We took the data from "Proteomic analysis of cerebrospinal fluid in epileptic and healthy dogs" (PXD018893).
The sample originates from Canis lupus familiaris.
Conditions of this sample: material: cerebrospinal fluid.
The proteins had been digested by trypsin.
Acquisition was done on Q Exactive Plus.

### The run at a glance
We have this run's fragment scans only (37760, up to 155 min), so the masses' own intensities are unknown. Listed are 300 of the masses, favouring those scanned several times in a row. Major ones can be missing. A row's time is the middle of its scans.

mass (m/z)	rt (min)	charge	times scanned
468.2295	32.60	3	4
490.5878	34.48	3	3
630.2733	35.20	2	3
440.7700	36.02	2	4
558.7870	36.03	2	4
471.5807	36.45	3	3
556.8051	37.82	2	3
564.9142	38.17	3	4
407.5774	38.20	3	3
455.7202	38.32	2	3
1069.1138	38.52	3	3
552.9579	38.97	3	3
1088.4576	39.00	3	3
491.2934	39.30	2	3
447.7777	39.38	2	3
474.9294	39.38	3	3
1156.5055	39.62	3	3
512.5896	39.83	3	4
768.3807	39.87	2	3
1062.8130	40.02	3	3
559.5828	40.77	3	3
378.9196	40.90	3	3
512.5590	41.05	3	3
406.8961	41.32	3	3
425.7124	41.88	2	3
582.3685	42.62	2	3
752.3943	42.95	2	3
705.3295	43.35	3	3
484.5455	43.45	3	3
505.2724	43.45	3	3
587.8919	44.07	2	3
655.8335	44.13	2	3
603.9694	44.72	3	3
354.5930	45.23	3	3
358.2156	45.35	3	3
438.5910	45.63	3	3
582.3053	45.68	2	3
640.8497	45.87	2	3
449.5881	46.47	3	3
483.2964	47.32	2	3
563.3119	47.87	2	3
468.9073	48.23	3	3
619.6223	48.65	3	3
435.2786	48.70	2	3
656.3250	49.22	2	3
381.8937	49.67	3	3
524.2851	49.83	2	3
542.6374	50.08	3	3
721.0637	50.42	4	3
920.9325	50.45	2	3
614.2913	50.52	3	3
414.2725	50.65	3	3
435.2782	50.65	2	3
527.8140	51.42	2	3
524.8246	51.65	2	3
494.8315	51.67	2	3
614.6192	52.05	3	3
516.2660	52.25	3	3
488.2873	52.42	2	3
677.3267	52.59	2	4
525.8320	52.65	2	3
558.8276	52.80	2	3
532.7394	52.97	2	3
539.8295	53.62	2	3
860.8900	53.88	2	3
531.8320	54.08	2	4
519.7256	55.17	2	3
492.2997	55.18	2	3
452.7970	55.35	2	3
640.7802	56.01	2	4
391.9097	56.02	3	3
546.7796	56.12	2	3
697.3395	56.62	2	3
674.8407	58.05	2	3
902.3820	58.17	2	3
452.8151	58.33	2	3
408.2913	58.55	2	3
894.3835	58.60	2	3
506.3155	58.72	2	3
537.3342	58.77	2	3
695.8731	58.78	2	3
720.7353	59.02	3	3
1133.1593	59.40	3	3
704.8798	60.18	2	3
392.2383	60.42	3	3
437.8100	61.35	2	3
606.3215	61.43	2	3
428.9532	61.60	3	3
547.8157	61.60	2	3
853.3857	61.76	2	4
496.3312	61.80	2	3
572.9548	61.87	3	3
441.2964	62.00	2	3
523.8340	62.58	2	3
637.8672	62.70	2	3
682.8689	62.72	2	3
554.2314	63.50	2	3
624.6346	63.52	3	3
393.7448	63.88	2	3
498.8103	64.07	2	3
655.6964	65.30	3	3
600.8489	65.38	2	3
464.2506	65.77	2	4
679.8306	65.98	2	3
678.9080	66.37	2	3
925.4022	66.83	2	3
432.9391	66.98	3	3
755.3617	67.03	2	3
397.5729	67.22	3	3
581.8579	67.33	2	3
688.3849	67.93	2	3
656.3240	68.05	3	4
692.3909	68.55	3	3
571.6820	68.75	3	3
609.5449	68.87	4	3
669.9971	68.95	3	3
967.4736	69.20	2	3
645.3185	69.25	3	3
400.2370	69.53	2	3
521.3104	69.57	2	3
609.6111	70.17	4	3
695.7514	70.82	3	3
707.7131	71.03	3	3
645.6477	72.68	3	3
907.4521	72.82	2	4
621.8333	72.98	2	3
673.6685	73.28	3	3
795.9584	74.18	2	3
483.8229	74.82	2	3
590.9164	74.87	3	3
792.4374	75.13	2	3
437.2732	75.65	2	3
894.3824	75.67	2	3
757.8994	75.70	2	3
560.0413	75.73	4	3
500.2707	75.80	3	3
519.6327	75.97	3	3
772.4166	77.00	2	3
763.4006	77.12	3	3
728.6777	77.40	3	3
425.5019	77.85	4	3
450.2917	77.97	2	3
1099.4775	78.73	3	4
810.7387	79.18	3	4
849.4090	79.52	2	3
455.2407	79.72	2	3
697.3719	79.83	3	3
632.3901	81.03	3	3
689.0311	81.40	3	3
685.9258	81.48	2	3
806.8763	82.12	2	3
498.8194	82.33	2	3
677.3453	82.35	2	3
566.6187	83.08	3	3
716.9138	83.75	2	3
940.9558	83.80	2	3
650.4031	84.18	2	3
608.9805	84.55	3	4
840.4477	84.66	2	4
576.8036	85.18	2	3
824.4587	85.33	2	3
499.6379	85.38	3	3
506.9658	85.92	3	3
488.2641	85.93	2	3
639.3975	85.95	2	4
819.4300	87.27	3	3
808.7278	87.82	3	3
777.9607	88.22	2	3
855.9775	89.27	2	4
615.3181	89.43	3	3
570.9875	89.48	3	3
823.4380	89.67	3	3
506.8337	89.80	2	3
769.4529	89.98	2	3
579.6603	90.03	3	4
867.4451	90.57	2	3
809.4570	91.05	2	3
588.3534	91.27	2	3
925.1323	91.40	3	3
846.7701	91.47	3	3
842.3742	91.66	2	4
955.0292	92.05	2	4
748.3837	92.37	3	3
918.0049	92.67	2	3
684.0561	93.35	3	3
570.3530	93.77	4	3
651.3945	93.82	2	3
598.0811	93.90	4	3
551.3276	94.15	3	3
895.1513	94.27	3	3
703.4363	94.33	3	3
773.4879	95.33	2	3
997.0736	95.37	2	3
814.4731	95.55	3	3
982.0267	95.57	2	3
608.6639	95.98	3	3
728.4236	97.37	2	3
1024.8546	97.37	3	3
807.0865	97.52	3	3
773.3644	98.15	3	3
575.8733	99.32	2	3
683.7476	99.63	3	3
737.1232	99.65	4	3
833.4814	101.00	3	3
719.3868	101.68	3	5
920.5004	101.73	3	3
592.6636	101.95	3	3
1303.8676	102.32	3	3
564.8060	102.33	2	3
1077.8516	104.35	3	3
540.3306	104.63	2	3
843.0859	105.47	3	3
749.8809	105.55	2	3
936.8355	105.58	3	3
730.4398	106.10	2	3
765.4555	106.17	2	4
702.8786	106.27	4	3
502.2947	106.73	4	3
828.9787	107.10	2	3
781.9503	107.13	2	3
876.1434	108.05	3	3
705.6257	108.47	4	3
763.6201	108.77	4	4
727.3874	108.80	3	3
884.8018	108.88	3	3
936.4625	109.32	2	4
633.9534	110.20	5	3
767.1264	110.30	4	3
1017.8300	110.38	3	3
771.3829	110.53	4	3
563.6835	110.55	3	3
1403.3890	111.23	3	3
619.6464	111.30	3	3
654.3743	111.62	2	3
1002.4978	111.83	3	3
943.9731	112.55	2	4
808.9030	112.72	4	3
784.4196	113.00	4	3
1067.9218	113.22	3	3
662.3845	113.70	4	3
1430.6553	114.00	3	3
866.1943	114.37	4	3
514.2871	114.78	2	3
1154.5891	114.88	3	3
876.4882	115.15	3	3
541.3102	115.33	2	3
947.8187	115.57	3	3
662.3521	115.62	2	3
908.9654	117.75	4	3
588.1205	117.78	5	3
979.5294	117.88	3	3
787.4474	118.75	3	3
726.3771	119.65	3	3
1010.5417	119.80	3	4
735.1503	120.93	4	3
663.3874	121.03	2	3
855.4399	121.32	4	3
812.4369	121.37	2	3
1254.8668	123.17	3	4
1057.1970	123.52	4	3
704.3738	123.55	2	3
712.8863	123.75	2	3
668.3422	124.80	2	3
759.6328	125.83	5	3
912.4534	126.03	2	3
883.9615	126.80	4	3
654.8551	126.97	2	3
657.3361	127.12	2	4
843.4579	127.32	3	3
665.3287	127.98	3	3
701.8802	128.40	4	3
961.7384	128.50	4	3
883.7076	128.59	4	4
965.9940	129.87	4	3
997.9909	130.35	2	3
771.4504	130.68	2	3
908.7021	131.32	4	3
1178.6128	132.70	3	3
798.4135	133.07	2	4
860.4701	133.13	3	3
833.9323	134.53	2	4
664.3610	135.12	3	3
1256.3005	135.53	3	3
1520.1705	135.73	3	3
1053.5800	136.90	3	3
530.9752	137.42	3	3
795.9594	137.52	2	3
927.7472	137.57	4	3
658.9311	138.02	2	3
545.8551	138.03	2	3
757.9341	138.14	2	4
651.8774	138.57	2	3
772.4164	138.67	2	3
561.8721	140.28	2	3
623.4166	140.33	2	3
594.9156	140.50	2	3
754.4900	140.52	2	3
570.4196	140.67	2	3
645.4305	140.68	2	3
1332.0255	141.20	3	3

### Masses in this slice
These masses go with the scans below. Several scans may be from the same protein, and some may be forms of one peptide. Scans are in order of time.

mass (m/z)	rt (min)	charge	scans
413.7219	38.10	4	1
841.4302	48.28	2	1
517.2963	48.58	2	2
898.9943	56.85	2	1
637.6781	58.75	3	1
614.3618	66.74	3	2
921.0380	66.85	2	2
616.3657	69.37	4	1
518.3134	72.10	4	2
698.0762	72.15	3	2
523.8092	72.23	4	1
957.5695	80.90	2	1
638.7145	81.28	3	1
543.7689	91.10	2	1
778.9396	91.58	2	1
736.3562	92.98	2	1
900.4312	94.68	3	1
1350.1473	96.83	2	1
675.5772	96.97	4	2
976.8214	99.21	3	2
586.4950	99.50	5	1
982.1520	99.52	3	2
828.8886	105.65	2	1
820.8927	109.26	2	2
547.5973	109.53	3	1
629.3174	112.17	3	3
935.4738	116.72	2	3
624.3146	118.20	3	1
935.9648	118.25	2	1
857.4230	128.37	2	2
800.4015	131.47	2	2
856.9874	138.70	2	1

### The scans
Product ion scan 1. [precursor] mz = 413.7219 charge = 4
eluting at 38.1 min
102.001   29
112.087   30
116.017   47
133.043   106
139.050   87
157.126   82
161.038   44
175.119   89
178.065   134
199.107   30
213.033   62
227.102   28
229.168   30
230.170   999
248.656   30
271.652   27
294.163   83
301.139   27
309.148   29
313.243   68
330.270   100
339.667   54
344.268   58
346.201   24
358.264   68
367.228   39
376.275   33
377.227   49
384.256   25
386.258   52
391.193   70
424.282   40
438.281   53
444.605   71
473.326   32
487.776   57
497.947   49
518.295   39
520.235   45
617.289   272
Ions assigned: y1 +R (175.12) | y3 +SE (391.19) | y4 +E (520.24) | y5 +P (617.29) | y5²⁺ (309.15) | y6²⁺ +K(tmt) (487.78) | y7³⁺ +K(tmt) (444.61) | y8³⁺ +C(cam) (497.95) | b3²⁺ +C(cam)C(cam)K(tmt) (339.67) | b4²⁺ +K(tmt) (518.30) | a1 (133.04) | imm R-NH3 (112.09) | tag ion (230.17)
Candidate: C(cam)C(cam)K(tmt)K(tmt)PESER
Confidence: confident, 99%
Source protein: Albumin (ALB, P49822)

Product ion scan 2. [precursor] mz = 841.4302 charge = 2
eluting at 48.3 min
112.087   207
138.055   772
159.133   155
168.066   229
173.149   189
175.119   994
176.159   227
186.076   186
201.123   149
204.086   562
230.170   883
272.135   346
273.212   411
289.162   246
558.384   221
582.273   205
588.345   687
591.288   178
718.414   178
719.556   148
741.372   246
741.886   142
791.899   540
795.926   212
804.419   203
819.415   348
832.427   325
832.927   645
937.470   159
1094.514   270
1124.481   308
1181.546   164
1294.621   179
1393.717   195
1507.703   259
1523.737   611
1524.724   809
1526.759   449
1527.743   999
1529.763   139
Ions assigned: y1 +R (175.12) | y2 +N (289.16) | y5 +SLV (588.35) | y7 +SE (804.42) | y9 +C(cam)C(cam) (1124.48) | y10²⁺ +K(tmt) (741.37) | y11²⁺ +T (791.90) | b2 +VT (201.12) | b3 +K(tmt) (558.38) | b4 +C(cam) (718.41) | b7 +C(cam)SE (1094.51) | b8 +S (1181.55) | b9 +L (1294.62) | b10 +V (1393.72) | y2-NH3 (272.14) | b8-H2O²⁺ (582.27) | parent-H2O²⁺ (832.43) | parent-NH3²⁺ (832.93) | imm R-NH3 (112.09) | tag ion (230.17)
Candidate: VTK(tmt)C(cam)C(cam)SESLVNR
Confidence: confident, 99%
Source protein: Albumin (ALB, P49822)

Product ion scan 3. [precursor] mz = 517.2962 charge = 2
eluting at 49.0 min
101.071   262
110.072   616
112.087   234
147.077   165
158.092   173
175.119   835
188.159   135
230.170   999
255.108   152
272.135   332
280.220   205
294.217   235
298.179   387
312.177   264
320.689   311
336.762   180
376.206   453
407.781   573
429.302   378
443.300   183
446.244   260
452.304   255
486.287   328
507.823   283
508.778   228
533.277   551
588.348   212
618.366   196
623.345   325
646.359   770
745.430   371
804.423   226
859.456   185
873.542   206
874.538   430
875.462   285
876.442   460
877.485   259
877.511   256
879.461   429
Relative to scan 2, the neutral mass is about 648.27 Da lighter. The peaks in common include that scan's y1 and y5. Shifted by that mass: scan 2's b7 to 446.24 (b2 here), b8 to 533.28 (b3 here), b9 to 646.36 (b4 here).
Ions assigned: y1 +R (175.12) | y5 (588.35) | b2 +(tmt)-SE (446.24) | b3 +S (533.28) | b4 +L (646.36) | b5 +V (745.43) | y1-NH3 (158.09) | y2-NH3 (272.14) | a4 (618.37) | parent-NH3²⁺ (508.78) | imm R-NH3 (112.09) | tag ion (230.17)
Candidate: (tmt)-SESLVNR
Confidence: probable, 95%
Source protein: Albumin (ALB, P49822)

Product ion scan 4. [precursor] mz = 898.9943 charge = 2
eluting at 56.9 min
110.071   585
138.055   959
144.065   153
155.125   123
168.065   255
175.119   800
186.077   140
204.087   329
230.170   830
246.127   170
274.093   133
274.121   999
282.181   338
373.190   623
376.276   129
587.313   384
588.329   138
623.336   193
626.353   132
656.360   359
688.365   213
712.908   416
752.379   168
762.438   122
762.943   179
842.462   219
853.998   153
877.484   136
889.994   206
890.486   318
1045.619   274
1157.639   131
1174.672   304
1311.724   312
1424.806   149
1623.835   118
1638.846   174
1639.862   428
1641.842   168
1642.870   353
Ions assigned: y1 +R (175.12) | y5 (587.31) | y6 +T (688.37) | y7 +K(tmt) (1045.62) | y8 +E (1174.67) | y9 +H (1311.72) | y9²⁺ (656.36) | y10 +L (1424.81) | y10²⁺ (712.91) | y11²⁺ +V (762.44) | y12²⁺ +C(cam) (842.46) | b2 +LC(cam) (274.12) | b3 +V (373.19) | b5 +LH (623.34) | b6 +E (752.38) | y8-NH3 (1157.64) | a2 (246.13) | parent-H2O²⁺ (889.99) | parent-NH3²⁺ (890.49) | imm H (110.07) | tag ion (230.17) | y11²⁺ iso1 (762.94)
Candidate: LC(cam)VLHEK(tmt)TPVSER
Confidence: confident, 99%
Source protein: Albumin (ALB, P49822)

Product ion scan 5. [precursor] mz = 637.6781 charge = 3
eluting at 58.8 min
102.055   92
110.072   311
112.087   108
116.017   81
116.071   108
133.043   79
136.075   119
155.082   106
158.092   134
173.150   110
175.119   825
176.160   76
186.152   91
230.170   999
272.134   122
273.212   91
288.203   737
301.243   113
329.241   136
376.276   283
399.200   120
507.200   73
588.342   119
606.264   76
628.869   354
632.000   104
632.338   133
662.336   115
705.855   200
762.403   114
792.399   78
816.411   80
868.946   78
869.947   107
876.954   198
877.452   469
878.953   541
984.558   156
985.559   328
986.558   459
Ions assigned: y1 +R (175.12) | y5 (588.34) | b1 +(tmt)-V (329.24) | b7²⁺ (662.34) | b8²⁺ +S (705.86) | b9²⁺ +L (762.40) | b11²⁺ +VN (868.95) | y1-NH3 (158.09) | y2-NH3 (272.13) | a1 (301.24) | parent-NH3³⁺ (632.00) | imm E (102.06) | imm R-NH3 (112.09) | imm C(cam) (133.04) | tag ion (230.17) | parent-NH3³⁺ iso1 (632.34)
Candidate: (tmt)-VTK(tmt)C(cam)C(cam)SESLVNR
Confidence: probable, 90%
Source protein: Albumin (ALB, P49822)

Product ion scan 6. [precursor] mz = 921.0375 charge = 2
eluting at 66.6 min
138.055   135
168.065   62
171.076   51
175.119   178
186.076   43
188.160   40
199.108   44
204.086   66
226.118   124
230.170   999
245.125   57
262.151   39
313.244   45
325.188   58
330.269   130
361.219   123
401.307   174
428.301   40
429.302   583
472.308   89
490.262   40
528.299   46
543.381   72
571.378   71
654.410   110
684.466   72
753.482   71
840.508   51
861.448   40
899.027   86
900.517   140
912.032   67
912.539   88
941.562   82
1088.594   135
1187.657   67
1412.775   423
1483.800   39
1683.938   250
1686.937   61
Ions assigned: y1 +R (175.12) | y2 +S (262.15) | y3 +V (361.22) | y4 +E (490.26) | y8 (900.52) | y10 +ST (1088.59) | y11 +V (1187.66) | y13 +PQ (1412.78) | y14 +A (1483.80) | b2 +K(tmt)A (429.30) | b4 +PQ (654.41) | b5 +V (753.48) | b6 +S (840.51) | b7 +T (941.56) | y2-NH3 (245.13) | a1 (330.27) | a2 (401.31) | parent-H2O²⁺ (912.03) | TP internal (199.11) | PQ internal (226.12) | PQV internal (325.19) | tag ion (230.17) | parent-H2O²⁺ iso1 (912.54)
Candidate: K(tmt)APQVSTPTLVEVSR
Confidence: likely, 80%
Also possible: (tmt)-KAPQVSTPTLVEVSR - unlikely, 20%
Source protein: Albumin (ALB, P49822)

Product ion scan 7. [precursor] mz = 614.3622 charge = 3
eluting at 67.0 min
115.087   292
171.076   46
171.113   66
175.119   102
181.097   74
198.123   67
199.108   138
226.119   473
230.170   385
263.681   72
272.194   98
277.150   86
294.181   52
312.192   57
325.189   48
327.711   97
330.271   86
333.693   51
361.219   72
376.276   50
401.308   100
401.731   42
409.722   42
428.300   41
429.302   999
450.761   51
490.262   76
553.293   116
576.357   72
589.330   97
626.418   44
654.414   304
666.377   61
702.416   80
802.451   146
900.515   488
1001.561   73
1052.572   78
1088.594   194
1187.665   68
Ions assigned: y1 +R (175.12) | y3 +VS (361.22) | y4 +E (490.26) | y5 +V (589.33) | y6 +L (702.42) | y8 +PT (900.52) | y8²⁺ (450.76) | y9 +T (1001.56) | y10 +S (1088.59) | y11 +V (1187.67) | b2 +K(tmt)A (429.30) | b3²⁺ +P (263.68) | b4 +Q (654.41) | b4²⁺ (327.71) | a1 (330.27) | a2 (401.31) | a4 (626.42) | TP-CO internal (171.11) | TP-H2O internal (181.10) | PQ-CO internal (198.12) | TP internal (199.11) | PQ internal (226.12) | PTL-H2O internal (294.18) | PTL internal (312.19) | PQV internal (325.19) | tag ion (230.17)
Candidate: K(tmt)APQVSTPTLVEVSR
Confidence: probable, 95%
Source protein: Albumin (ALB, P49822)

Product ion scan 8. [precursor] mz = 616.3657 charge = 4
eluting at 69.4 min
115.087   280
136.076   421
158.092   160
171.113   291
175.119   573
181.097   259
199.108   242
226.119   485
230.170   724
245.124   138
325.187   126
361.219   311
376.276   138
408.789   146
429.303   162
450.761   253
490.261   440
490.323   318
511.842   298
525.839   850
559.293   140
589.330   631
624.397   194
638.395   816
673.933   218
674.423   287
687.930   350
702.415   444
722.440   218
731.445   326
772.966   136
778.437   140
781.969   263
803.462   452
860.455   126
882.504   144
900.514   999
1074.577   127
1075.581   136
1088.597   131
Compared with scan 7, this peptide measures about 621.37 Da heavier. Shared peaks include scan 7's y1, y3, y4, y5, y6, y8, y8²⁺ and y10. Moved by the same mass, divided by the ion's charge: scan 7's b4²⁺ to 638.40 (b7²⁺ here).
Ions assigned: y1 +R (175.12) | y3 +VS (361.22) | y4 +E (490.26) | y5 +V (589.33) | y6 +L (702.42) | y7 +T (803.46) | y8 +P (900.51) | y8²⁺ (450.76) | y10 +ST (1088.60) | b4²⁺ (490.32) | b5²⁺ +A (525.84) | b7²⁺ +PQ (638.40) | b8²⁺ +V (687.93) | b9²⁺ +S (731.45) | b10²⁺ +T (781.97) | y1-NH3 (158.09) | y2-NH3 (245.12) | y8-H2O (882.50) | b9-H2O²⁺ (722.44) | b10-H2O²⁺ (772.97) | TP-CO internal (171.11) | TP-H2O internal (181.10) | TP internal (199.11) | PQ internal (226.12) | PQV internal (325.19) | K(tmt)A internal (429.30) | imm Y (136.08) | tag ion (230.17)
Candidate: YTK(tmt)K(tmt)APQVSTPTLVEVSR
Confidence: confident, 99%
Source protein: Albumin (ALB, P49822)

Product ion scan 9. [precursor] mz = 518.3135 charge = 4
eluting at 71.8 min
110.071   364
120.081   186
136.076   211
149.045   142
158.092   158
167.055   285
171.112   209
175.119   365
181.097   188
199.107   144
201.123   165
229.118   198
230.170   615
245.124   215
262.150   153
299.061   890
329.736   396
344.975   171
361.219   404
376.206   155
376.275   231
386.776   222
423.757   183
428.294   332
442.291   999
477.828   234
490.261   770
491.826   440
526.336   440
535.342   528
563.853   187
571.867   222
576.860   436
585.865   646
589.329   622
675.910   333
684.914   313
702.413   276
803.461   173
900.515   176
Relative to scan 7, this peptide measures about 229.16 Da heavier. The peaks in common include scan 7's y1, y3, y4, y5, y6 and y8. Moved by the same mass, divided by the ion's charge: scan 7's b4²⁺ to 442.29.
Ions assigned: y1 +R (175.12) | y2 +S (262.15) | y3 +V (361.22) | y4 +E (490.26) | y5 +V (589.33) | y6 +L (702.41) | y7 +T (803.46) | y8 +P (900.52) | b2²⁺ +(tmt)-K(tmt)A (329.74) | b4²⁺ +PQ (442.29) | b5²⁺ +V (491.83) | b6²⁺ +S (535.34) | b7²⁺ +T (585.87) | b9²⁺ +PT (684.91) | y1-NH3 (158.09) | y2-NH3 (245.12) | b6-H2O²⁺ (526.34) | b7-H2O²⁺ (576.86) | b9-H2O²⁺ (675.91) | TP-CO internal (171.11) | TP-H2O internal (181.10) | TP internal (199.11) | VE-CO internal (201.12) | VE internal (229.12) | tag ion (230.17)
Candidate: (tmt)-K(tmt)APQVSTPTLVEVSR
Confidence: confident, 99%
Source protein: Albumin (ALB, P49822)

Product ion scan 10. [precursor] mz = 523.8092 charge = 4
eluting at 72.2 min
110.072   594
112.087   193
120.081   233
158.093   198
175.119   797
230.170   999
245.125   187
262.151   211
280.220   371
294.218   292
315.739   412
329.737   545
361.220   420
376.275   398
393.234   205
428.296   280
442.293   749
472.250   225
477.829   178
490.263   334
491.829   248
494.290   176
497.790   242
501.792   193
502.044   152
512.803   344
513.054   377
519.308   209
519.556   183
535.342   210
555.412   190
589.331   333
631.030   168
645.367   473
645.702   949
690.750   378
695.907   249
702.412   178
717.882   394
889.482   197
Ions assigned: nothing assigned
Candidate: no reliable match

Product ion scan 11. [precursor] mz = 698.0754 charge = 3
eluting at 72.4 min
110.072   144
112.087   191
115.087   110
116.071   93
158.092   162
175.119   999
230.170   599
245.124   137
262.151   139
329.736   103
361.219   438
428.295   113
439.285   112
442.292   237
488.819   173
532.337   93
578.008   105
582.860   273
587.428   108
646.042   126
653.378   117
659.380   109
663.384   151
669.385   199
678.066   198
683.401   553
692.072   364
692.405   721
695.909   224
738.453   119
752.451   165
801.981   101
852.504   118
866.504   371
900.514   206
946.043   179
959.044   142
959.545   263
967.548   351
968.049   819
Ions assigned: nothing assigned
Candidate: none found

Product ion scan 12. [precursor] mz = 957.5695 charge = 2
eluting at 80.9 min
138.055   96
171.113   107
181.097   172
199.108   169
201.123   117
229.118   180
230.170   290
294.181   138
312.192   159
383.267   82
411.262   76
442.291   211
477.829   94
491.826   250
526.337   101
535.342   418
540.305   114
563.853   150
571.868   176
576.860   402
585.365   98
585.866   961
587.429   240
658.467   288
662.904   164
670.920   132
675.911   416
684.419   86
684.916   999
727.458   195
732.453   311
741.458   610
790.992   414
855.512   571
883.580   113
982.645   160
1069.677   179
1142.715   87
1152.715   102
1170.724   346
Ions assigned: b1 +(tmt)-K(tmt) (587.43) | b2 +A (658.47) | b4 +PQ (883.58) | b5 +V (982.65) | b6 +S (1069.68) | b7 +T (1170.72) | b7²⁺ (585.87) | b9²⁺ +PT (684.92) | b10²⁺ +L (741.46) | b11²⁺ +V (790.99) | b12²⁺ +E (855.51) | b7-H2O (1152.72) | b7-H2O²⁺ (576.86) | b9-H2O²⁺ (675.91) | b10-H2O²⁺ (732.45) | TP-CO internal (171.11) | TP-H2O internal (181.10) | TP internal (199.11) | VE-CO internal (201.12) | VE internal (229.12) | PTL-H2O internal (294.18) | PTL internal (312.19) | PTLV internal (411.26) | PTLVE internal (540.31) | tag ion (230.17)
Candidate: (tmt)-K(tmt)APQVSTPTLVEVS
Confidence: confident, 99%
Source protein: Albumin (ALB, P49822)

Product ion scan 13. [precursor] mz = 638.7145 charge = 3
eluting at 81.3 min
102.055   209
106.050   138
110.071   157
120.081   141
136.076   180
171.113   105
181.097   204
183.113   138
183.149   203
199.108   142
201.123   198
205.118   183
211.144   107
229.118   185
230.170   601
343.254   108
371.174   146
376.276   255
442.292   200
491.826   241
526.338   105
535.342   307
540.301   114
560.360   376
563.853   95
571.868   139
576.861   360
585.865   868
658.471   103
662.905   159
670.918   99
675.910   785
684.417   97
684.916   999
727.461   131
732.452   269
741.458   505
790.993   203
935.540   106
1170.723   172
The same neutral mass as scan 12, at another charge and at about the same time. Shared peaks include that scan's b2, b7, b7²⁺, b9²⁺, b10²⁺ and b11²⁺.
Ions assigned: y1 +S (106.05) | y2 +V (205.12) | b2 +(tmt)-K(tmt)A (658.47) | b4²⁺ +PQ (442.29) | b5²⁺ +V (491.83) | b6²⁺ +S (535.34) | b7 +T (1170.72) | b7²⁺ (585.87) | b9²⁺ +PT (684.92) | b10²⁺ +L (741.46) | b11²⁺ +V (790.99) | b6-H2O²⁺ (526.34) | b7-H2O²⁺ (576.86) | b9-H2O²⁺ (675.91) | b10-H2O²⁺ (732.45) | TP-CO internal (171.11) | TP-H2O internal (181.10) | TP internal (199.11) | VE-CO internal (201.12) | VE internal (229.12) | PTLVE internal (540.30) | imm E (102.06) | tag ion (230.17)
Candidate: (tmt)-K(tmt)APQVSTPTLVEVS
Confidence: confident, 99%
Source protein: Albumin (ALB, P49822)

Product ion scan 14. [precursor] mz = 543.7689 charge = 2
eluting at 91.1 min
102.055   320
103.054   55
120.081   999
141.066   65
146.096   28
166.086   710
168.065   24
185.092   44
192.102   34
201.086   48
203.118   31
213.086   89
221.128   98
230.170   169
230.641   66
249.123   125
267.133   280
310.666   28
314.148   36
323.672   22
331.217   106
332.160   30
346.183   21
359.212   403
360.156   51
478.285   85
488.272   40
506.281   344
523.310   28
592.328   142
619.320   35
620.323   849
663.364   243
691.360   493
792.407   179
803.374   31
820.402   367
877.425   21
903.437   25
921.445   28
Ions assigned: y1 +F (166.09) | y2 +T (267.13) | b1 +(tmt)-E (359.21) | b2 +F (506.28) | b3 +N (620.32) | b4 +A (691.36) | b5 +E (820.40) | b6 +T (921.45) | y2-H2O (249.12) | b2-H2O (488.27) | b5-NH3 (803.37) | b6-H2O (903.44) | a1 (331.22) | a2 (478.29) | a3 (592.33) | a4 (663.36) | a5 (792.41) | AE internal (201.09) | imm E (102.06) | imm F (120.08) | tag ion (230.17)
Candidate: (tmt)-EFNAETF
Confidence: confident, 99%
Source protein: Albumin (ALB, P49822)

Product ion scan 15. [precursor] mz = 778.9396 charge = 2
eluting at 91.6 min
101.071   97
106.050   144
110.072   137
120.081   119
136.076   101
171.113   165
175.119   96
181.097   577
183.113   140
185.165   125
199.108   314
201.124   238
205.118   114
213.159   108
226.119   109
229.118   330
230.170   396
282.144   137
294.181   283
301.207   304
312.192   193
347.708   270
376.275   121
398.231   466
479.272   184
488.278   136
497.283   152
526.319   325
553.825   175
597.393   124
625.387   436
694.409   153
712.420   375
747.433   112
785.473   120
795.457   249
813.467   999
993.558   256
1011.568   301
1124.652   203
Relative to scan 13, the neutral mass is about 357.26 Da lighter. Shared peaks include scan 13's y1 and y2. Moved by the same mass: scan 13's b2 to 301.21 (b1 here), b7 to 813.47 (b6 here).
Ions assigned: y1 +S (106.05) | y2 +V (205.12) | b1 +(tmt)-A (301.21) | b3 +PQ (526.32) | b4 +V (625.39) | b5 +S (712.42) | b6 +T (813.47) | b8 +PT (1011.57) | b9 +L (1124.65) | b5-H2O (694.41) | b6-H2O (795.46) | b8-H2O (993.56) | a4 (597.39) | a6 (785.47) | TP-CO internal (171.11) | TP-H2O internal (181.10) | LV-CO internal (185.17) | TP internal (199.11) | VE-CO internal (201.12) | LV internal (213.16) | PQ internal (226.12) | VE internal (229.12) | PTL-H2O internal (294.18) | PTL internal (312.19) | imm Q (101.07) | tag ion (230.17)
Candidate: (tmt)-APQVSTPTLVEVS
Confidence: confident, 99%
Source protein: Albumin (ALB, P49822)

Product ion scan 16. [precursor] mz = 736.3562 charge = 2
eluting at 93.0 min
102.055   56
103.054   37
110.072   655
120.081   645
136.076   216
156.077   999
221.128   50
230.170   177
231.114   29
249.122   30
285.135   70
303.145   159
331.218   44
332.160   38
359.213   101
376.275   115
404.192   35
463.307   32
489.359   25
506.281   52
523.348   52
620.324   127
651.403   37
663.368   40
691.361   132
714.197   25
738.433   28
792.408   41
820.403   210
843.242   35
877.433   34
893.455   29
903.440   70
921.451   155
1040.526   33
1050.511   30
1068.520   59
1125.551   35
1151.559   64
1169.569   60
Relative to scan 14, the neutral mass is about 385.17 Da heavier. The peaks in common include that scan's b1, b2, b3, b4, b5 and b6.
Ions assigned: y1 +H (156.08) | y2 +F (303.15) | y3 +T (404.19) | b1 +(tmt)-E (359.21) | b2 +F (506.28) | b3 +N (620.32) | b4 +A (691.36) | b5 +E (820.40) | b6 +T (921.45) | b7 +F (1068.52) | b8 +T (1169.57) | y2-H2O (285.14) | b6-H2O (903.44) | b7-H2O (1050.51) | b8-H2O (1151.56) | a1 (331.22) | a4 (663.37) | a5 (792.41) | a6 (893.46) | a7 (1040.53) | TF-CO internal (221.13) | TF-H2O internal (231.11) | TF internal (249.12) | imm E (102.06) | imm H (110.07) | imm F (120.08) | tag ion (230.17)
Candidate: (tmt)-EFNAETFTFH
Confidence: confident, 99%
Source protein: Albumin (ALB, P49822)

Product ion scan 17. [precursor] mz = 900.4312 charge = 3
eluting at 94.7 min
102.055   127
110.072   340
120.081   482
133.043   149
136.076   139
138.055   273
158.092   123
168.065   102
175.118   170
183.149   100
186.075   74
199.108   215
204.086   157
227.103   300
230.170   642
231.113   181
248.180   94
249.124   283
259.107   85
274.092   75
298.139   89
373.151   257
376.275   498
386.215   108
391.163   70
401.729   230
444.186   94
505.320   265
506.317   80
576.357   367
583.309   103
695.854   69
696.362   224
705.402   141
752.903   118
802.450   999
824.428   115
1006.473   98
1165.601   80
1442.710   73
Ions assigned: y1 +K(tmt) (376.28) | y2 +E (505.32) | y3 +A (576.36) | y4 +E (705.40) | y5 +P (802.45) | y5²⁺ (401.73) | b3 +EFN (391.16) | b2-H2O (259.11) | b3-H2O (373.15) | b4-H2O (444.19) | a1 (102.06) | a2 (249.12) | PE-CO internal (199.11) | PE internal (227.10) | PEA internal (298.14) | imm H (110.07) | imm F (120.08) | imm C(cam) (133.04) | tag ion (230.17)
Candidate: EFNAETFTFHADLC(cam)TLPEAEK(tmt)
Confidence: probable, 90%
Source protein: Albumin (ALB, P49822)

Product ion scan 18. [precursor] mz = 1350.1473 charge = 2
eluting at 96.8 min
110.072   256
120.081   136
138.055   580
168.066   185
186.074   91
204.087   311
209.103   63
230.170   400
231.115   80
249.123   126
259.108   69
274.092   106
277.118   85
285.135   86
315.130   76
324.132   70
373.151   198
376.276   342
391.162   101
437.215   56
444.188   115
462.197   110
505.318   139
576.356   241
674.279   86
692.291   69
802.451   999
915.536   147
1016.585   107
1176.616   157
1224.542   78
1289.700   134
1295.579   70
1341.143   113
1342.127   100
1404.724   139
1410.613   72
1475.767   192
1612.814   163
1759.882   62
The same neutral mass as scan 17, in a different charge state, but 2 min later. Shared peaks include that scan's b3, y1, y2, y3 and y5.
Ions assigned: y1 +K(tmt) (376.28) | y2 +E (505.32) | y3 +A (576.36) | y5 +PE (802.45) | y6 +L (915.54) | y7 +T (1016.59) | y8 +C(cam) (1176.62) | y9 +L (1289.70) | y10 +D (1404.72) | y11 +A (1475.77) | y12 +H (1612.81) | y13 +F (1759.88) | b2 +EF (277.12) | b3 +N (391.16) | b4 +A (462.20) | b6 +ET (692.29) | b10 (1224.54) | b11 +A (1295.58) | b2-H2O (259.11) | b3-H2O (373.15) | b4-H2O (444.19) | b6-H2O (674.28) | a2 (249.12) | parent-H2O²⁺ (1341.14) | HA internal (209.10) | FH internal (285.14) | NAE internal (315.13) | HAD internal (324.13) | HADL internal (437.22) | imm H (110.07) | imm F (120.08) | tag ion (230.17)
Candidate: EFNAETFTFHADLC(cam)TLPEAEK(tmt)
Confidence: confident, 99%
Source protein: Albumin (ALB, P49822)

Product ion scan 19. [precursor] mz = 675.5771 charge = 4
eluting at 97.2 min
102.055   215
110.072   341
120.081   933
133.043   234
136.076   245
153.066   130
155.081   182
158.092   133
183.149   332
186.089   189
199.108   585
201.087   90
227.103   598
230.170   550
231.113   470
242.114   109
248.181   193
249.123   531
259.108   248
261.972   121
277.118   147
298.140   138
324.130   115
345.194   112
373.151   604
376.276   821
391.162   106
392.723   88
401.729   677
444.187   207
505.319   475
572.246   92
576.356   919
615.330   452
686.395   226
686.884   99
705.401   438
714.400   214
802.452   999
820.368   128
Same neutral mass as scan 18, in a different charge state and at about the same time. Recurring here: scan 18's b2, b3, y1, y2, y3 and y5.
Ions assigned: y1 +K(tmt) (376.28) | y2 +E (505.32) | y3 +A (576.36) | y4 +E (705.40) | y5 +P (802.45) | y5²⁺ (401.73) | b2 +EF (277.12) | b3 +N (391.16) | y5-H2O²⁺ (392.72) | b2-H2O (259.11) | b3-H2O (373.15) | b4-H2O (444.19) | a1 (102.06) | a2 (249.12) | NA-CO internal (158.09) | NA internal (186.09) | PE-CO internal (199.11) | AE internal (201.09) | PE internal (227.10) | PEA internal (298.14) | HAD internal (324.13) | imm H (110.07) | imm F (120.08) | imm C(cam) (133.04) | tag ion (230.17)
Candidate: EFNAETFTFHADLC(cam)TLPEAEK(tmt)
Confidence: probable, 90%
Source protein: Albumin (ALB, P49822)

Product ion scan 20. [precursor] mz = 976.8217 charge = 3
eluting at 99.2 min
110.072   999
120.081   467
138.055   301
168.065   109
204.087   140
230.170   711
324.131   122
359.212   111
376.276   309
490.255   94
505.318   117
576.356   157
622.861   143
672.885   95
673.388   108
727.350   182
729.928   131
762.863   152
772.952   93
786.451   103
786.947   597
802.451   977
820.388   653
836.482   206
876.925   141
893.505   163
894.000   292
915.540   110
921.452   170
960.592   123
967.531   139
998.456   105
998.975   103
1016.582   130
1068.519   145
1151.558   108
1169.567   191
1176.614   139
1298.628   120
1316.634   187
Compared with scan 18, the neutral mass is about 229.16 Da heavier. The peaks in common include scan 18's y1, y2, y3, y5, y6, y7 and y8. Moved by the same mass: scan 18's b6 to 921.45.
Ions assigned: y1 +K(tmt) (376.28) | y2 +E (505.32) | y3 +A (576.36) | y5 +PE (802.45) | y6 +L (915.54) | y7 +T (1016.58) | y8 +C(cam) (1176.61) | b1 +(tmt)-E (359.21) | b6 (921.45) | b7 +F (1068.52) | b8 +T (1169.57) | b9 +F (1316.63) | b10²⁺ +H (727.35) | b11²⁺ +A (762.86) | b13²⁺ +DL (876.93) | b8-H2O (1151.56) | b9-H2O (1298.63) | b15-H2O²⁺ (998.46) | HAD internal (324.13) | imm H (110.07) | imm F (120.08) | tag ion (230.17)
Candidate: (tmt)-EFNAETFTFHADLC(cam)TLPEAEK(tmt)
Confidence: confident, 99%
Source protein: Albumin (ALB, P49822)

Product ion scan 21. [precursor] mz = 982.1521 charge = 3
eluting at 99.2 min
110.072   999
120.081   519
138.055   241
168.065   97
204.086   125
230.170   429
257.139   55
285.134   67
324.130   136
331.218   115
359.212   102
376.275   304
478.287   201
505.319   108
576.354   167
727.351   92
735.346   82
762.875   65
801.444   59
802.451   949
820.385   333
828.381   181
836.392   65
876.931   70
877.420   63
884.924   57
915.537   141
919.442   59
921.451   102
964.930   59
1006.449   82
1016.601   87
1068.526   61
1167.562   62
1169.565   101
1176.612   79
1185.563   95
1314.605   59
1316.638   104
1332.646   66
Ions assigned: y1 +K(tmt) (376.28) | y2 +E (505.32) | y3 +A (576.35) | y5 +PE (802.45) | y6 +L (915.54) | y8 +C(cam)T (1176.61) | b1 +(tmt)-E (359.21) | b6 (921.45) | b7 +F (1068.53) | b8 +T (1169.57) | b9 +F (1316.64) | b10²⁺ +H(ox) (735.35) | b12²⁺ +AD (828.38) | b13²⁺ +L (884.92) | b14²⁺ +C(cam) (964.93) | b15-H2O²⁺ (1006.45) | a1 (331.22) | a2 (478.29) | imm H (110.07) | imm F (120.08) | tag ion (230.17)
Candidate: (tmt)-EFNAETFTFH(ox)ADLC(cam)TLPEAEK(tmt)
Confidence: possible, 45%
Also possible: something else - possible, 55%
Source protein: Albumin (ALB, P49822), if the peptide is right

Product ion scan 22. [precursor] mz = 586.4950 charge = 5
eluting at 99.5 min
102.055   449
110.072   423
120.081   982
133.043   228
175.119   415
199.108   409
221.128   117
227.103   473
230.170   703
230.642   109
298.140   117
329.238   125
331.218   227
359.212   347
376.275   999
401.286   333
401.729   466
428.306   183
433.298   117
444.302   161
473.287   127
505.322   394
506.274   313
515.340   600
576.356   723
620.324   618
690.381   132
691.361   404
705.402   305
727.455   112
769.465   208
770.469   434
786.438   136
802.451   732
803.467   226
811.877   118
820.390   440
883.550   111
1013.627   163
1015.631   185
Same neutral mass as scan 20, in a different charge state and at about the same time. Shared peaks include that scan's b1, y1, y2, y3 and y5.
Ions assigned: y1 +K(tmt) (376.28) | y2 +E (505.32) | y3 +A (576.36) | y4 +E (705.40) | y5 +P (802.45) | y5²⁺ (401.73) | b1 +(tmt)-E (359.21) | b3 +FN (620.32) | b4 +A (691.36) | b12-NH3²⁺ (811.88) | a1 (331.22) | PE-CO internal (199.11) | PE internal (227.10) | PEA internal (298.14) | imm E (102.06) | imm H (110.07) | imm F (120.08) | imm C(cam) (133.04) | tag ion (230.17)
Candidate: (tmt)-EFNAETFTFHADLC(cam)TLPEAEK(tmt)
Confidence: confident, 99%
Source protein: Albumin (ALB, P49822)

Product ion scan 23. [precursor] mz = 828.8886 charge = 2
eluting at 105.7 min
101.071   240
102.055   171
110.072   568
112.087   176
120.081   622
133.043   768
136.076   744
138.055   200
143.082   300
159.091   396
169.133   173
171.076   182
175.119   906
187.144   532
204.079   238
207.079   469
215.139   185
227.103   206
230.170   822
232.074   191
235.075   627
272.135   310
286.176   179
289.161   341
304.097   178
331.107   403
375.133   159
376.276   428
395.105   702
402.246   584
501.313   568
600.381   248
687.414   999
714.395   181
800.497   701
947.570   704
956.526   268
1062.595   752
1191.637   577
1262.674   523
Ions assigned: y1 +R (175.12) | y2 +N (289.16) | y3 +L (402.25) | y4 +V (501.31) | y5 +V (600.38) | y6 +S (687.41) | y7 +L (800.50) | y8 +F (947.57) | y9 +D (1062.60) | y10 +E (1191.64) | y11 +A (1262.67) | b2 +M(ox)S (235.08) | b3 +C(cam) (395.11) | y2-NH3 (272.14) | b2-CH4SO (171.08) | b3-CH4SO (331.11) | a2 (207.08) | C(cam)A-CO internal (204.08) | C(cam)A internal (232.07) | SVV internal (286.18) | imm E (102.06) | imm R-NH3 (112.09) | imm F (120.08) | imm C(cam) (133.04)
Candidate: M(ox)SC(cam)AEDFLSVVLNR
Confidence: confident, 99%
Source protein: Albumin (ALB, P49822)

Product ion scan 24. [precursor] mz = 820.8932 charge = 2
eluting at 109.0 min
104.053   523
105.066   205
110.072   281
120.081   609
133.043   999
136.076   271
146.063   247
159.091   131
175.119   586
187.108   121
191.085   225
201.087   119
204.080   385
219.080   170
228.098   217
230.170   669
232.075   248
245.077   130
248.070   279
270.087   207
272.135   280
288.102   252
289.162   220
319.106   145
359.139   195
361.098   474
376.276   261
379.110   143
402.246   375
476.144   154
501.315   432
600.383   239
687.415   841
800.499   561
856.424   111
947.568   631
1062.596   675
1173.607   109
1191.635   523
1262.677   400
Relative to scan 23, this peptide measures about 15.99 Da lighter. Recurring here: that scan's y4, y5, y6, y7, y8, y9, y10 and y11. Shifted by that mass: scan 23's b2 to 219.08, b3 to 379.11.
Ions assigned: y1 +R (175.12) | y2 +N (289.16) | y3 +L (402.25) | y4 +V (501.32) | y5 +V (600.38) | y6 +S (687.42) | y7 +L (800.50) | y8 +F (947.57) | y9 +D (1062.60) | y10 +E (1191.64) | y11 +A (1262.68) | b2 +MS (219.08) | b3 +C(cam) (379.11) | y2-NH3 (272.14) | b3-H2O (361.10) | a2 (191.09) | SV internal (187.11) | AE internal (201.09) | C(cam)A-CO internal (204.08) | C(cam)A internal (232.08) | ED internal (245.08) | SC(cam) internal (248.07) | SC(cam)A internal (319.11) | C(cam)AED internal (476.14) | imm M (104.05) | imm F (120.08) | imm C(cam) (133.04)
Candidate: MSC(cam)AEDFLSVVLNR
Confidence: confident, 99%
Source protein: Albumin (ALB, P49822)

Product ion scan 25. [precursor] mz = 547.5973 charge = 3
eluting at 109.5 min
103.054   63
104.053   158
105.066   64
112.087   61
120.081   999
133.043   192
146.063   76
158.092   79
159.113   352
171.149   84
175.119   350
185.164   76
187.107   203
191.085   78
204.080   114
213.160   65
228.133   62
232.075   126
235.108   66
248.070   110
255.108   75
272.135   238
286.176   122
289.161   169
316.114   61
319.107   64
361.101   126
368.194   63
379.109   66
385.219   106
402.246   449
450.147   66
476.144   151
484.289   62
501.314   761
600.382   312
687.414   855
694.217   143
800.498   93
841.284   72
Same neutral mass as scan 24, in a different charge state. The peaks in common include scan 24's b3, y1, y2, y3, y4, y5, y6 and y7.
Ions assigned: y1 +R (175.12) | y2 +N (289.16) | y3 +L (402.25) | y4 +V (501.31) | y5 +V (600.38) | y6 +S (687.41) | y7 +L (800.50) | b3 +MSC(cam) (379.11) | b4 +A (450.15) | b6 +ED (694.22) | b7 +F (841.28) | y1-NH3 (158.09) | y2-NH3 (272.14) | y3-NH3 (385.22) | y4-NH3 (484.29) | b3-H2O (361.10) | a2 (191.09) | SV-CO internal (159.11) | VL-CO internal (185.16) | SV internal (187.11) | C(cam)A-CO internal (204.08) | VL internal (213.16) | LN internal (228.13) | C(cam)A internal (232.08) | SC(cam) internal (248.07) | SVV internal (286.18) | AED internal (316.11) | SC(cam)A internal (319.11) | C(cam)AED internal (476.14) | imm M (104.05) | imm R-NH3 (112.09) | imm F (120.08) | imm C(cam) (133.04)
Candidate: MSC(cam)AEDFLSVVLNR
Confidence: confident, 99%
Source protein: Albumin (ALB, P49822)

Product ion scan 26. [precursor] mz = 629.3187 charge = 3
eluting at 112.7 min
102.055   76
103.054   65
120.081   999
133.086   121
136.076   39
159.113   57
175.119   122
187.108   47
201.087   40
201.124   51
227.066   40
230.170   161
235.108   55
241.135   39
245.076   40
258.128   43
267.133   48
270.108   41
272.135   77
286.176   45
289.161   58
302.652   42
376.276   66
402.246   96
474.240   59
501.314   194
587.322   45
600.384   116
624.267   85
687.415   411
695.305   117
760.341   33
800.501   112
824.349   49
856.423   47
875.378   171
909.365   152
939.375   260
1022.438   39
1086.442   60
Relative to scan 23, the neutral mass is about 229.17 Da heavier. Recurring here: scan 23's y1, y2, y3, y4, y5, y6 and y7. Shifted by that mass: that scan's b3 to 624.27.
Ions assigned: y1 +R (175.12) | y2 +N (289.16) | y3 +L (402.25) | y4 +V (501.31) | y5 +V (600.38) | y6 +S (687.42) | y7 +L (800.50) | b3 +(tmt)-M(ox)SC(cam) (624.27) | b4 +A (695.31) | b5 +E (824.35) | b6 +D (939.38) | b7 +F (1086.44) | y2-NH3 (272.14) | y10-H2O²⁺ (587.32) | b6-CH4SO (875.38) | b7-CH4SO (1022.44) | SV-CO internal (159.11) | SV internal (187.11) | AE internal (201.09) | LS internal (201.12) | ED-H2O internal (227.07) | ED internal (245.08) | SVV internal (286.18) | imm E (102.06) | imm F (120.08) | tag ion (230.17)
Candidate: (tmt)-M(ox)SC(cam)AEDFLSVVLNR
Confidence: confident, 99%
Source protein: Albumin (ALB, P49822)

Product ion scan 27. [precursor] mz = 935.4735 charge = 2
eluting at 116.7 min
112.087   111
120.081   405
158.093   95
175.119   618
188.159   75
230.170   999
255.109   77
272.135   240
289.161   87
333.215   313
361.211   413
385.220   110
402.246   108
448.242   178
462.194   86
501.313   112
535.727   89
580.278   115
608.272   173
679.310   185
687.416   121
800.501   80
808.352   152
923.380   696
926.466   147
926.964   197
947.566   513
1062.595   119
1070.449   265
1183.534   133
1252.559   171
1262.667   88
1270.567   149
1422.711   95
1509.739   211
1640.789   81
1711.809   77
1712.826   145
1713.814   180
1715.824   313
Against scan 24, this peptide measures about 229.16 Da heavier. The peaks in common include that scan's y2, y3, y4, y6, y7, y8, y9 and y11. Moved by the same mass: that scan's b2 to 448.24, b3 to 608.27.
Ions assigned: y1 +R (175.12) | y2 +N (289.16) | y3 +L (402.25) | y4 +V (501.31) | y6 +SV (687.42) | y7 +L (800.50) | y8 +F (947.57) | y9 +D (1062.60) | y11 +AE (1262.67) | y12 +C(cam) (1422.71) | y13 +S (1509.74) | b1 +(tmt)-M (361.21) | b2 +S (448.24) | b3 +C(cam) (608.27) | b4 +A (679.31) | b5 +E (808.35) | b6 +D (923.38) | b7 +F (1070.45) | b8 +L (1183.53) | b9 +S (1270.57) | y1-NH3 (158.09) | y2-NH3 (272.14) | y3-NH3 (385.22) | b9-H2O (1252.56) | a1 (333.22) | a3 (580.28) | parent-H2O²⁺ (926.47) | parent-NH3²⁺ (926.96) | imm R-NH3 (112.09) | imm F (120.08) | tag ion (230.17)
Candidate: (tmt)-MSC(cam)AEDFLSVVLNR
Confidence: confident, 99%
Source protein: Albumin (ALB, P49822)

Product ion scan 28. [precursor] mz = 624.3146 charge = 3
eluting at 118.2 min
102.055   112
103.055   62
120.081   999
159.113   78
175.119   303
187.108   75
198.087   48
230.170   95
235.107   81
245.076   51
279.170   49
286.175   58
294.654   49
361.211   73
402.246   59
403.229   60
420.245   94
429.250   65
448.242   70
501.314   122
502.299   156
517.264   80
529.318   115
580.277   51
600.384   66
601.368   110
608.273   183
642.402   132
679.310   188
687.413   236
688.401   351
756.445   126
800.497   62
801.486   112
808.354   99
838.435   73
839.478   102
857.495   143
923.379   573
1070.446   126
Relative to scan 27, this peptide measures about 0.99 Da heavier. Shared peaks include scan 27's b1, b2, b3, b4, b5, b6, b7 and y1. Moved by the same mass: scan 27's y3 to 403.23, y4 to 502.30, y6 to 688.40, y7 to 801.49.
Ions assigned: y1 +R (175.12) | y3 +LN(deam) (403.23) | y4 +V (502.30) | y5 +V (601.37) | y6 +S (688.40) | y7 +L (801.49) | b1 +(tmt)-M (361.21) | b2 +S (448.24) | b3 +C(cam) (608.27) | b4 +A (679.31) | b5 +E (808.35) | b6 +D (923.38) | b7 +F (1070.45) | a2 (420.25) | a3 (580.28) | SV-CO internal (159.11) | SV internal (187.11) | ED internal (245.08) | SVV internal (286.18) | imm E (102.06) | imm F (120.08) | tag ion (230.17)
Candidate: (tmt)-MSC(cam)AEDFLSVVLN(deam)R
Confidence: likely, 75%
Also possible: (tmt)-MSC(cam)AEDFLSVVLNR at M+1 - unlikely, 15%
Source protein: Albumin (ALB, P49822)

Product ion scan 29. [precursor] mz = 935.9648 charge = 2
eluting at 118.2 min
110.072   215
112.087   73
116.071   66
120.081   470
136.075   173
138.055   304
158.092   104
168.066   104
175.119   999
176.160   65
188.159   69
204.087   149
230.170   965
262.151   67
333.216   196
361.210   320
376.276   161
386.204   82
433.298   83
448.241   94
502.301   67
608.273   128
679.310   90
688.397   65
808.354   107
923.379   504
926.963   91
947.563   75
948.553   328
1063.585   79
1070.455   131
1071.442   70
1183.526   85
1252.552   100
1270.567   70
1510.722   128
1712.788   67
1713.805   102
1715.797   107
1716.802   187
Against scan 27, this peptide measures about 0.98 Da heavier. Recurring here: that scan's b3, b4, b5, b6, b7, b8, b9 and y1. Shifted by that mass: that scan's y4 to 502.30, y6 to 688.40, y8 to 948.55, y9 to 1063.59, y13 to 1510.72.
Ions assigned: y1 +R (175.12) | y4 +VLN(deam) (502.30) | y6 +SV (688.40) | y8 +FL (948.55) | y9 +D (1063.59) | y13 (1510.72) | b1 +(tmt)-M (361.21) | b2 +S (448.24) | b3 +C(cam) (608.27) | b4 +A (679.31) | b5 +E (808.35) | b6 +D (923.38) | b7 +F (1070.46) | b8 +L (1183.53) | b9 +S (1270.57) | y1-NH3 (158.09) | y3-NH3 (386.20) | b9-H2O (1252.55) | a1 (333.22) | parent-H2O²⁺ (926.96) | imm R-NH3 (112.09) | imm F (120.08) | tag ion (230.17)
Candidate: (tmt)-MSC(cam)AEDFLSVVLN(deam)R
Confidence: confident, 99%
Source protein: Albumin (ALB, P49822)

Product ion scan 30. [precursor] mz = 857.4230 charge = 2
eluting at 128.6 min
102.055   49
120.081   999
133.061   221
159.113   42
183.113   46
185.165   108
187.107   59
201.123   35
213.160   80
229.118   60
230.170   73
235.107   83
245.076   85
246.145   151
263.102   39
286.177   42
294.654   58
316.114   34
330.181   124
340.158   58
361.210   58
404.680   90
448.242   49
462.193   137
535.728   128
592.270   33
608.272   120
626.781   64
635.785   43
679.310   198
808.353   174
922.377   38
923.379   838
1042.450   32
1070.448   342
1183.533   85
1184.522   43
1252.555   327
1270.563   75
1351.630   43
Relative to scan 27, this peptide measures about 156.10 Da lighter. Recurring here: scan 27's b2, b3, b4, b5, b6, b7, b8 and b9. Moved by the same mass: scan 27's y2 to 133.06 (y1 here), y3 to 246.15 (y2 here).
Ions assigned: y1 +N (133.06) | y2 +L (246.15) | b1 +(tmt)-M (361.21) | b2 +S (448.24) | b3 +C(cam) (608.27) | b4 +A (679.31) | b5 +E (808.35) | b6 +D (923.38) | b7 +F (1070.45) | b8 +L (1183.53) | b9 +S (1270.56) | y2-NH3 (229.12) | b9-H2O (1252.56) | b10-H2O (1351.63) | a7 (1042.45) | SV-CO internal (159.11) | LS-H2O internal (183.11) | VL-CO internal (185.17) | SV internal (187.11) | LS internal (201.12) | VL internal (213.16) | DF-CO internal (235.11) | ED internal (245.08) | DF internal (263.10) | SVV internal (286.18) | AED internal (316.11) | imm E (102.06) | imm F (120.08) | tag ion (230.17)
Candidate: (tmt)-MSC(cam)AEDFLSVVLN
Confidence: confident, 99%
Source protein: Albumin (ALB, P49822)

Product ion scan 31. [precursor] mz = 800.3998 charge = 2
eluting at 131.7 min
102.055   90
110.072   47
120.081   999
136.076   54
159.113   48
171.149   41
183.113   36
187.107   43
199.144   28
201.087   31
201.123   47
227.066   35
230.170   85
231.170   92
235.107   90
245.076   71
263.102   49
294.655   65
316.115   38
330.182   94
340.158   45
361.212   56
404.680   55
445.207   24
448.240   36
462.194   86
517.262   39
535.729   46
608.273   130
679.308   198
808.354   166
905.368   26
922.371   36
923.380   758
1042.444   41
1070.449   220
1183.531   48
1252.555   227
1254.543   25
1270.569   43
Compared with scan 30, the neutral mass is about 114.05 Da lighter. The peaks in common include that scan's b2, b3, b4, b5, b6, b7, b8 and b9.
Ions assigned: y2 +VL (231.17) | b1 +(tmt)-M (361.21) | b2 +S (448.24) | b3 +C(cam) (608.27) | b4 +A (679.31) | b5 +E (808.35) | b6 +D (923.38) | b7 +F (1070.45) | b8 +L (1183.53) | b9 +S (1270.57) | b6-H2O (905.37) | b9-H2O (1252.56) | SV-CO internal (159.11) | VV-CO internal (171.15) | LS-H2O internal (183.11) | SV internal (187.11) | VV internal (199.14) | AE internal (201.09) | LS internal (201.12) | ED-H2O internal (227.07) | DF-CO internal (235.11) | ED internal (245.08) | DF internal (263.10) | AED internal (316.12) | imm E (102.06) | imm F (120.08) | tag ion (230.17)
Candidate: (tmt)-MSC(cam)AEDFLSVVL
Confidence: confident, 99%
Source protein: Albumin (ALB, P49822)

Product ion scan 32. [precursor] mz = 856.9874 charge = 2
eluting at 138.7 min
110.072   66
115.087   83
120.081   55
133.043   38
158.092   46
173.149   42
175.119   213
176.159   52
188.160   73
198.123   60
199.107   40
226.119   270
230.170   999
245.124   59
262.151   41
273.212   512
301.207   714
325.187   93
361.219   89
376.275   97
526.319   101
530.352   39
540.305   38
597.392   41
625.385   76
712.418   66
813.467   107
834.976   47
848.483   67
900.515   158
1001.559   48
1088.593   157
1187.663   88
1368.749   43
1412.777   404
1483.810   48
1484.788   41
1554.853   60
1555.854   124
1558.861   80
Relative to scan 7, this peptide measures about 128.10 Da lighter. Recurring here: that scan's y1, y3, y8, y9, y10 and y11. Moved by the same mass: that scan's b4 to 526.32 (b3 here).
Ions assigned: y1 +R (175.12) | y2 +S (262.15) | y3 +V (361.22) | y8 (900.52) | y9 +T (1001.56) | y10 +S (1088.59) | y11 +V (1187.66) | y13 +PQ (1412.78) | b1 +(tmt)-A (301.21) | b3 +PQ (526.32) | b4 +V (625.39) | b5 +S (712.42) | b6 +T (813.47) | y1-NH3 (158.09) | y2-NH3 (245.12) | a1 (273.21) | a4 (597.39) | parent-NH3²⁺ (848.48) | PQ-CO internal (198.12) | TP internal (199.11) | PQ internal (226.12) | PQV internal (325.19) | PTLVE internal (540.31) | tag ion (230.17)
Candidate: (tmt)-APQVSTPTLVEVSR
Confidence: confident, 99%
Source protein: Albumin (ALB, P49822)

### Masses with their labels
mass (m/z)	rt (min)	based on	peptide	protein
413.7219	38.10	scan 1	C(cam)C(cam)K(tmt)K(tmt)PESER	ALB
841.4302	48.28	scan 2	VTK(tmt)C(cam)C(cam)SESLVNR	ALB
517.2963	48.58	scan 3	(tmt)-SESLVNR	ALB
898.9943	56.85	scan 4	LC(cam)VLHEK(tmt)TPVSER	ALB
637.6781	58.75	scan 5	(tmt)-VTK(tmt)C(cam)C(cam)SESLVNR	ALB
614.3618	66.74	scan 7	K(tmt)APQVSTPTLVEVSR	ALB
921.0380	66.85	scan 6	K(tmt)APQVSTPTLVEVSR (site uncertain)	ALB
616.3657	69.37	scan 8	YTK(tmt)K(tmt)APQVSTPTLVEVSR	ALB
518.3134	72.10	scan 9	(tmt)-K(tmt)APQVSTPTLVEVSR	ALB
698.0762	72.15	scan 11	unassigned	-
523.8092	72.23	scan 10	unassigned	-
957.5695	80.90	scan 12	(tmt)-K(tmt)APQVSTPTLVEVS	ALB
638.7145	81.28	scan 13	(tmt)-K(tmt)APQVSTPTLVEVS	ALB
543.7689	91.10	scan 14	(tmt)-EFNAETF	ALB
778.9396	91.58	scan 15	(tmt)-APQVSTPTLVEVS	ALB
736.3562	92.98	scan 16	(tmt)-EFNAETFTFH	ALB
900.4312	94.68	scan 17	EFNAETFTFHADLC(cam)TLPEAEK(tmt)	ALB
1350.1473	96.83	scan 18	EFNAETFTFHADLC(cam)TLPEAEK(tmt)	ALB
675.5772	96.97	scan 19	EFNAETFTFHADLC(cam)TLPEAEK(tmt)	ALB
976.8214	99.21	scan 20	(tmt)-EFNAETFTFHADLC(cam)TLPEAEK(tmt)	ALB
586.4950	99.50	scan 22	(tmt)-EFNAETFTFHADLC(cam)TLPEAEK(tmt)	ALB
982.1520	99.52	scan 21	(tmt)-EFNAETFTFH(ox)ADLC(cam)TLPEAEK(tmt) (only a guess)	ALB, if the peptide is right
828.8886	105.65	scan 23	M(ox)SC(cam)AEDFLSVVLNR	ALB
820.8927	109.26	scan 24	MSC(cam)AEDFLSVVLNR	ALB
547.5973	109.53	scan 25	MSC(cam)AEDFLSVVLNR	ALB
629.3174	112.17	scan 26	(tmt)-M(ox)SC(cam)AEDFLSVVLNR	ALB
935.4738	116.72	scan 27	(tmt)-MSC(cam)AEDFLSVVLNR	ALB
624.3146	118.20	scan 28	(tmt)-MSC(cam)AEDFLSVVLN(deam)R (uncertain)	ALB
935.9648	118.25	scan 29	(tmt)-MSC(cam)AEDFLSVVLN(deam)R	ALB
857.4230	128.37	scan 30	(tmt)-MSC(cam)AEDFLSVVLN	ALB
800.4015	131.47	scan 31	(tmt)-MSC(cam)AEDFLSVVL	ALB
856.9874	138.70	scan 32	(tmt)-APQVSTPTLVEVSR	ALB

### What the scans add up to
- Scans 1, 2, 3, 4, 5, 6, 7, 8, 9, 12, 13, 14, 15, 16, 17, 18, 19, 20, 22, 23, 24, 25, 26, 27, 28, 29, 30, 31 and 32: 15 peptides of Albumin (ALB, P49822). These scans cover residues 435-452, 461-508 and 525-545 of its 608 residues. Scan 21 may belong here too.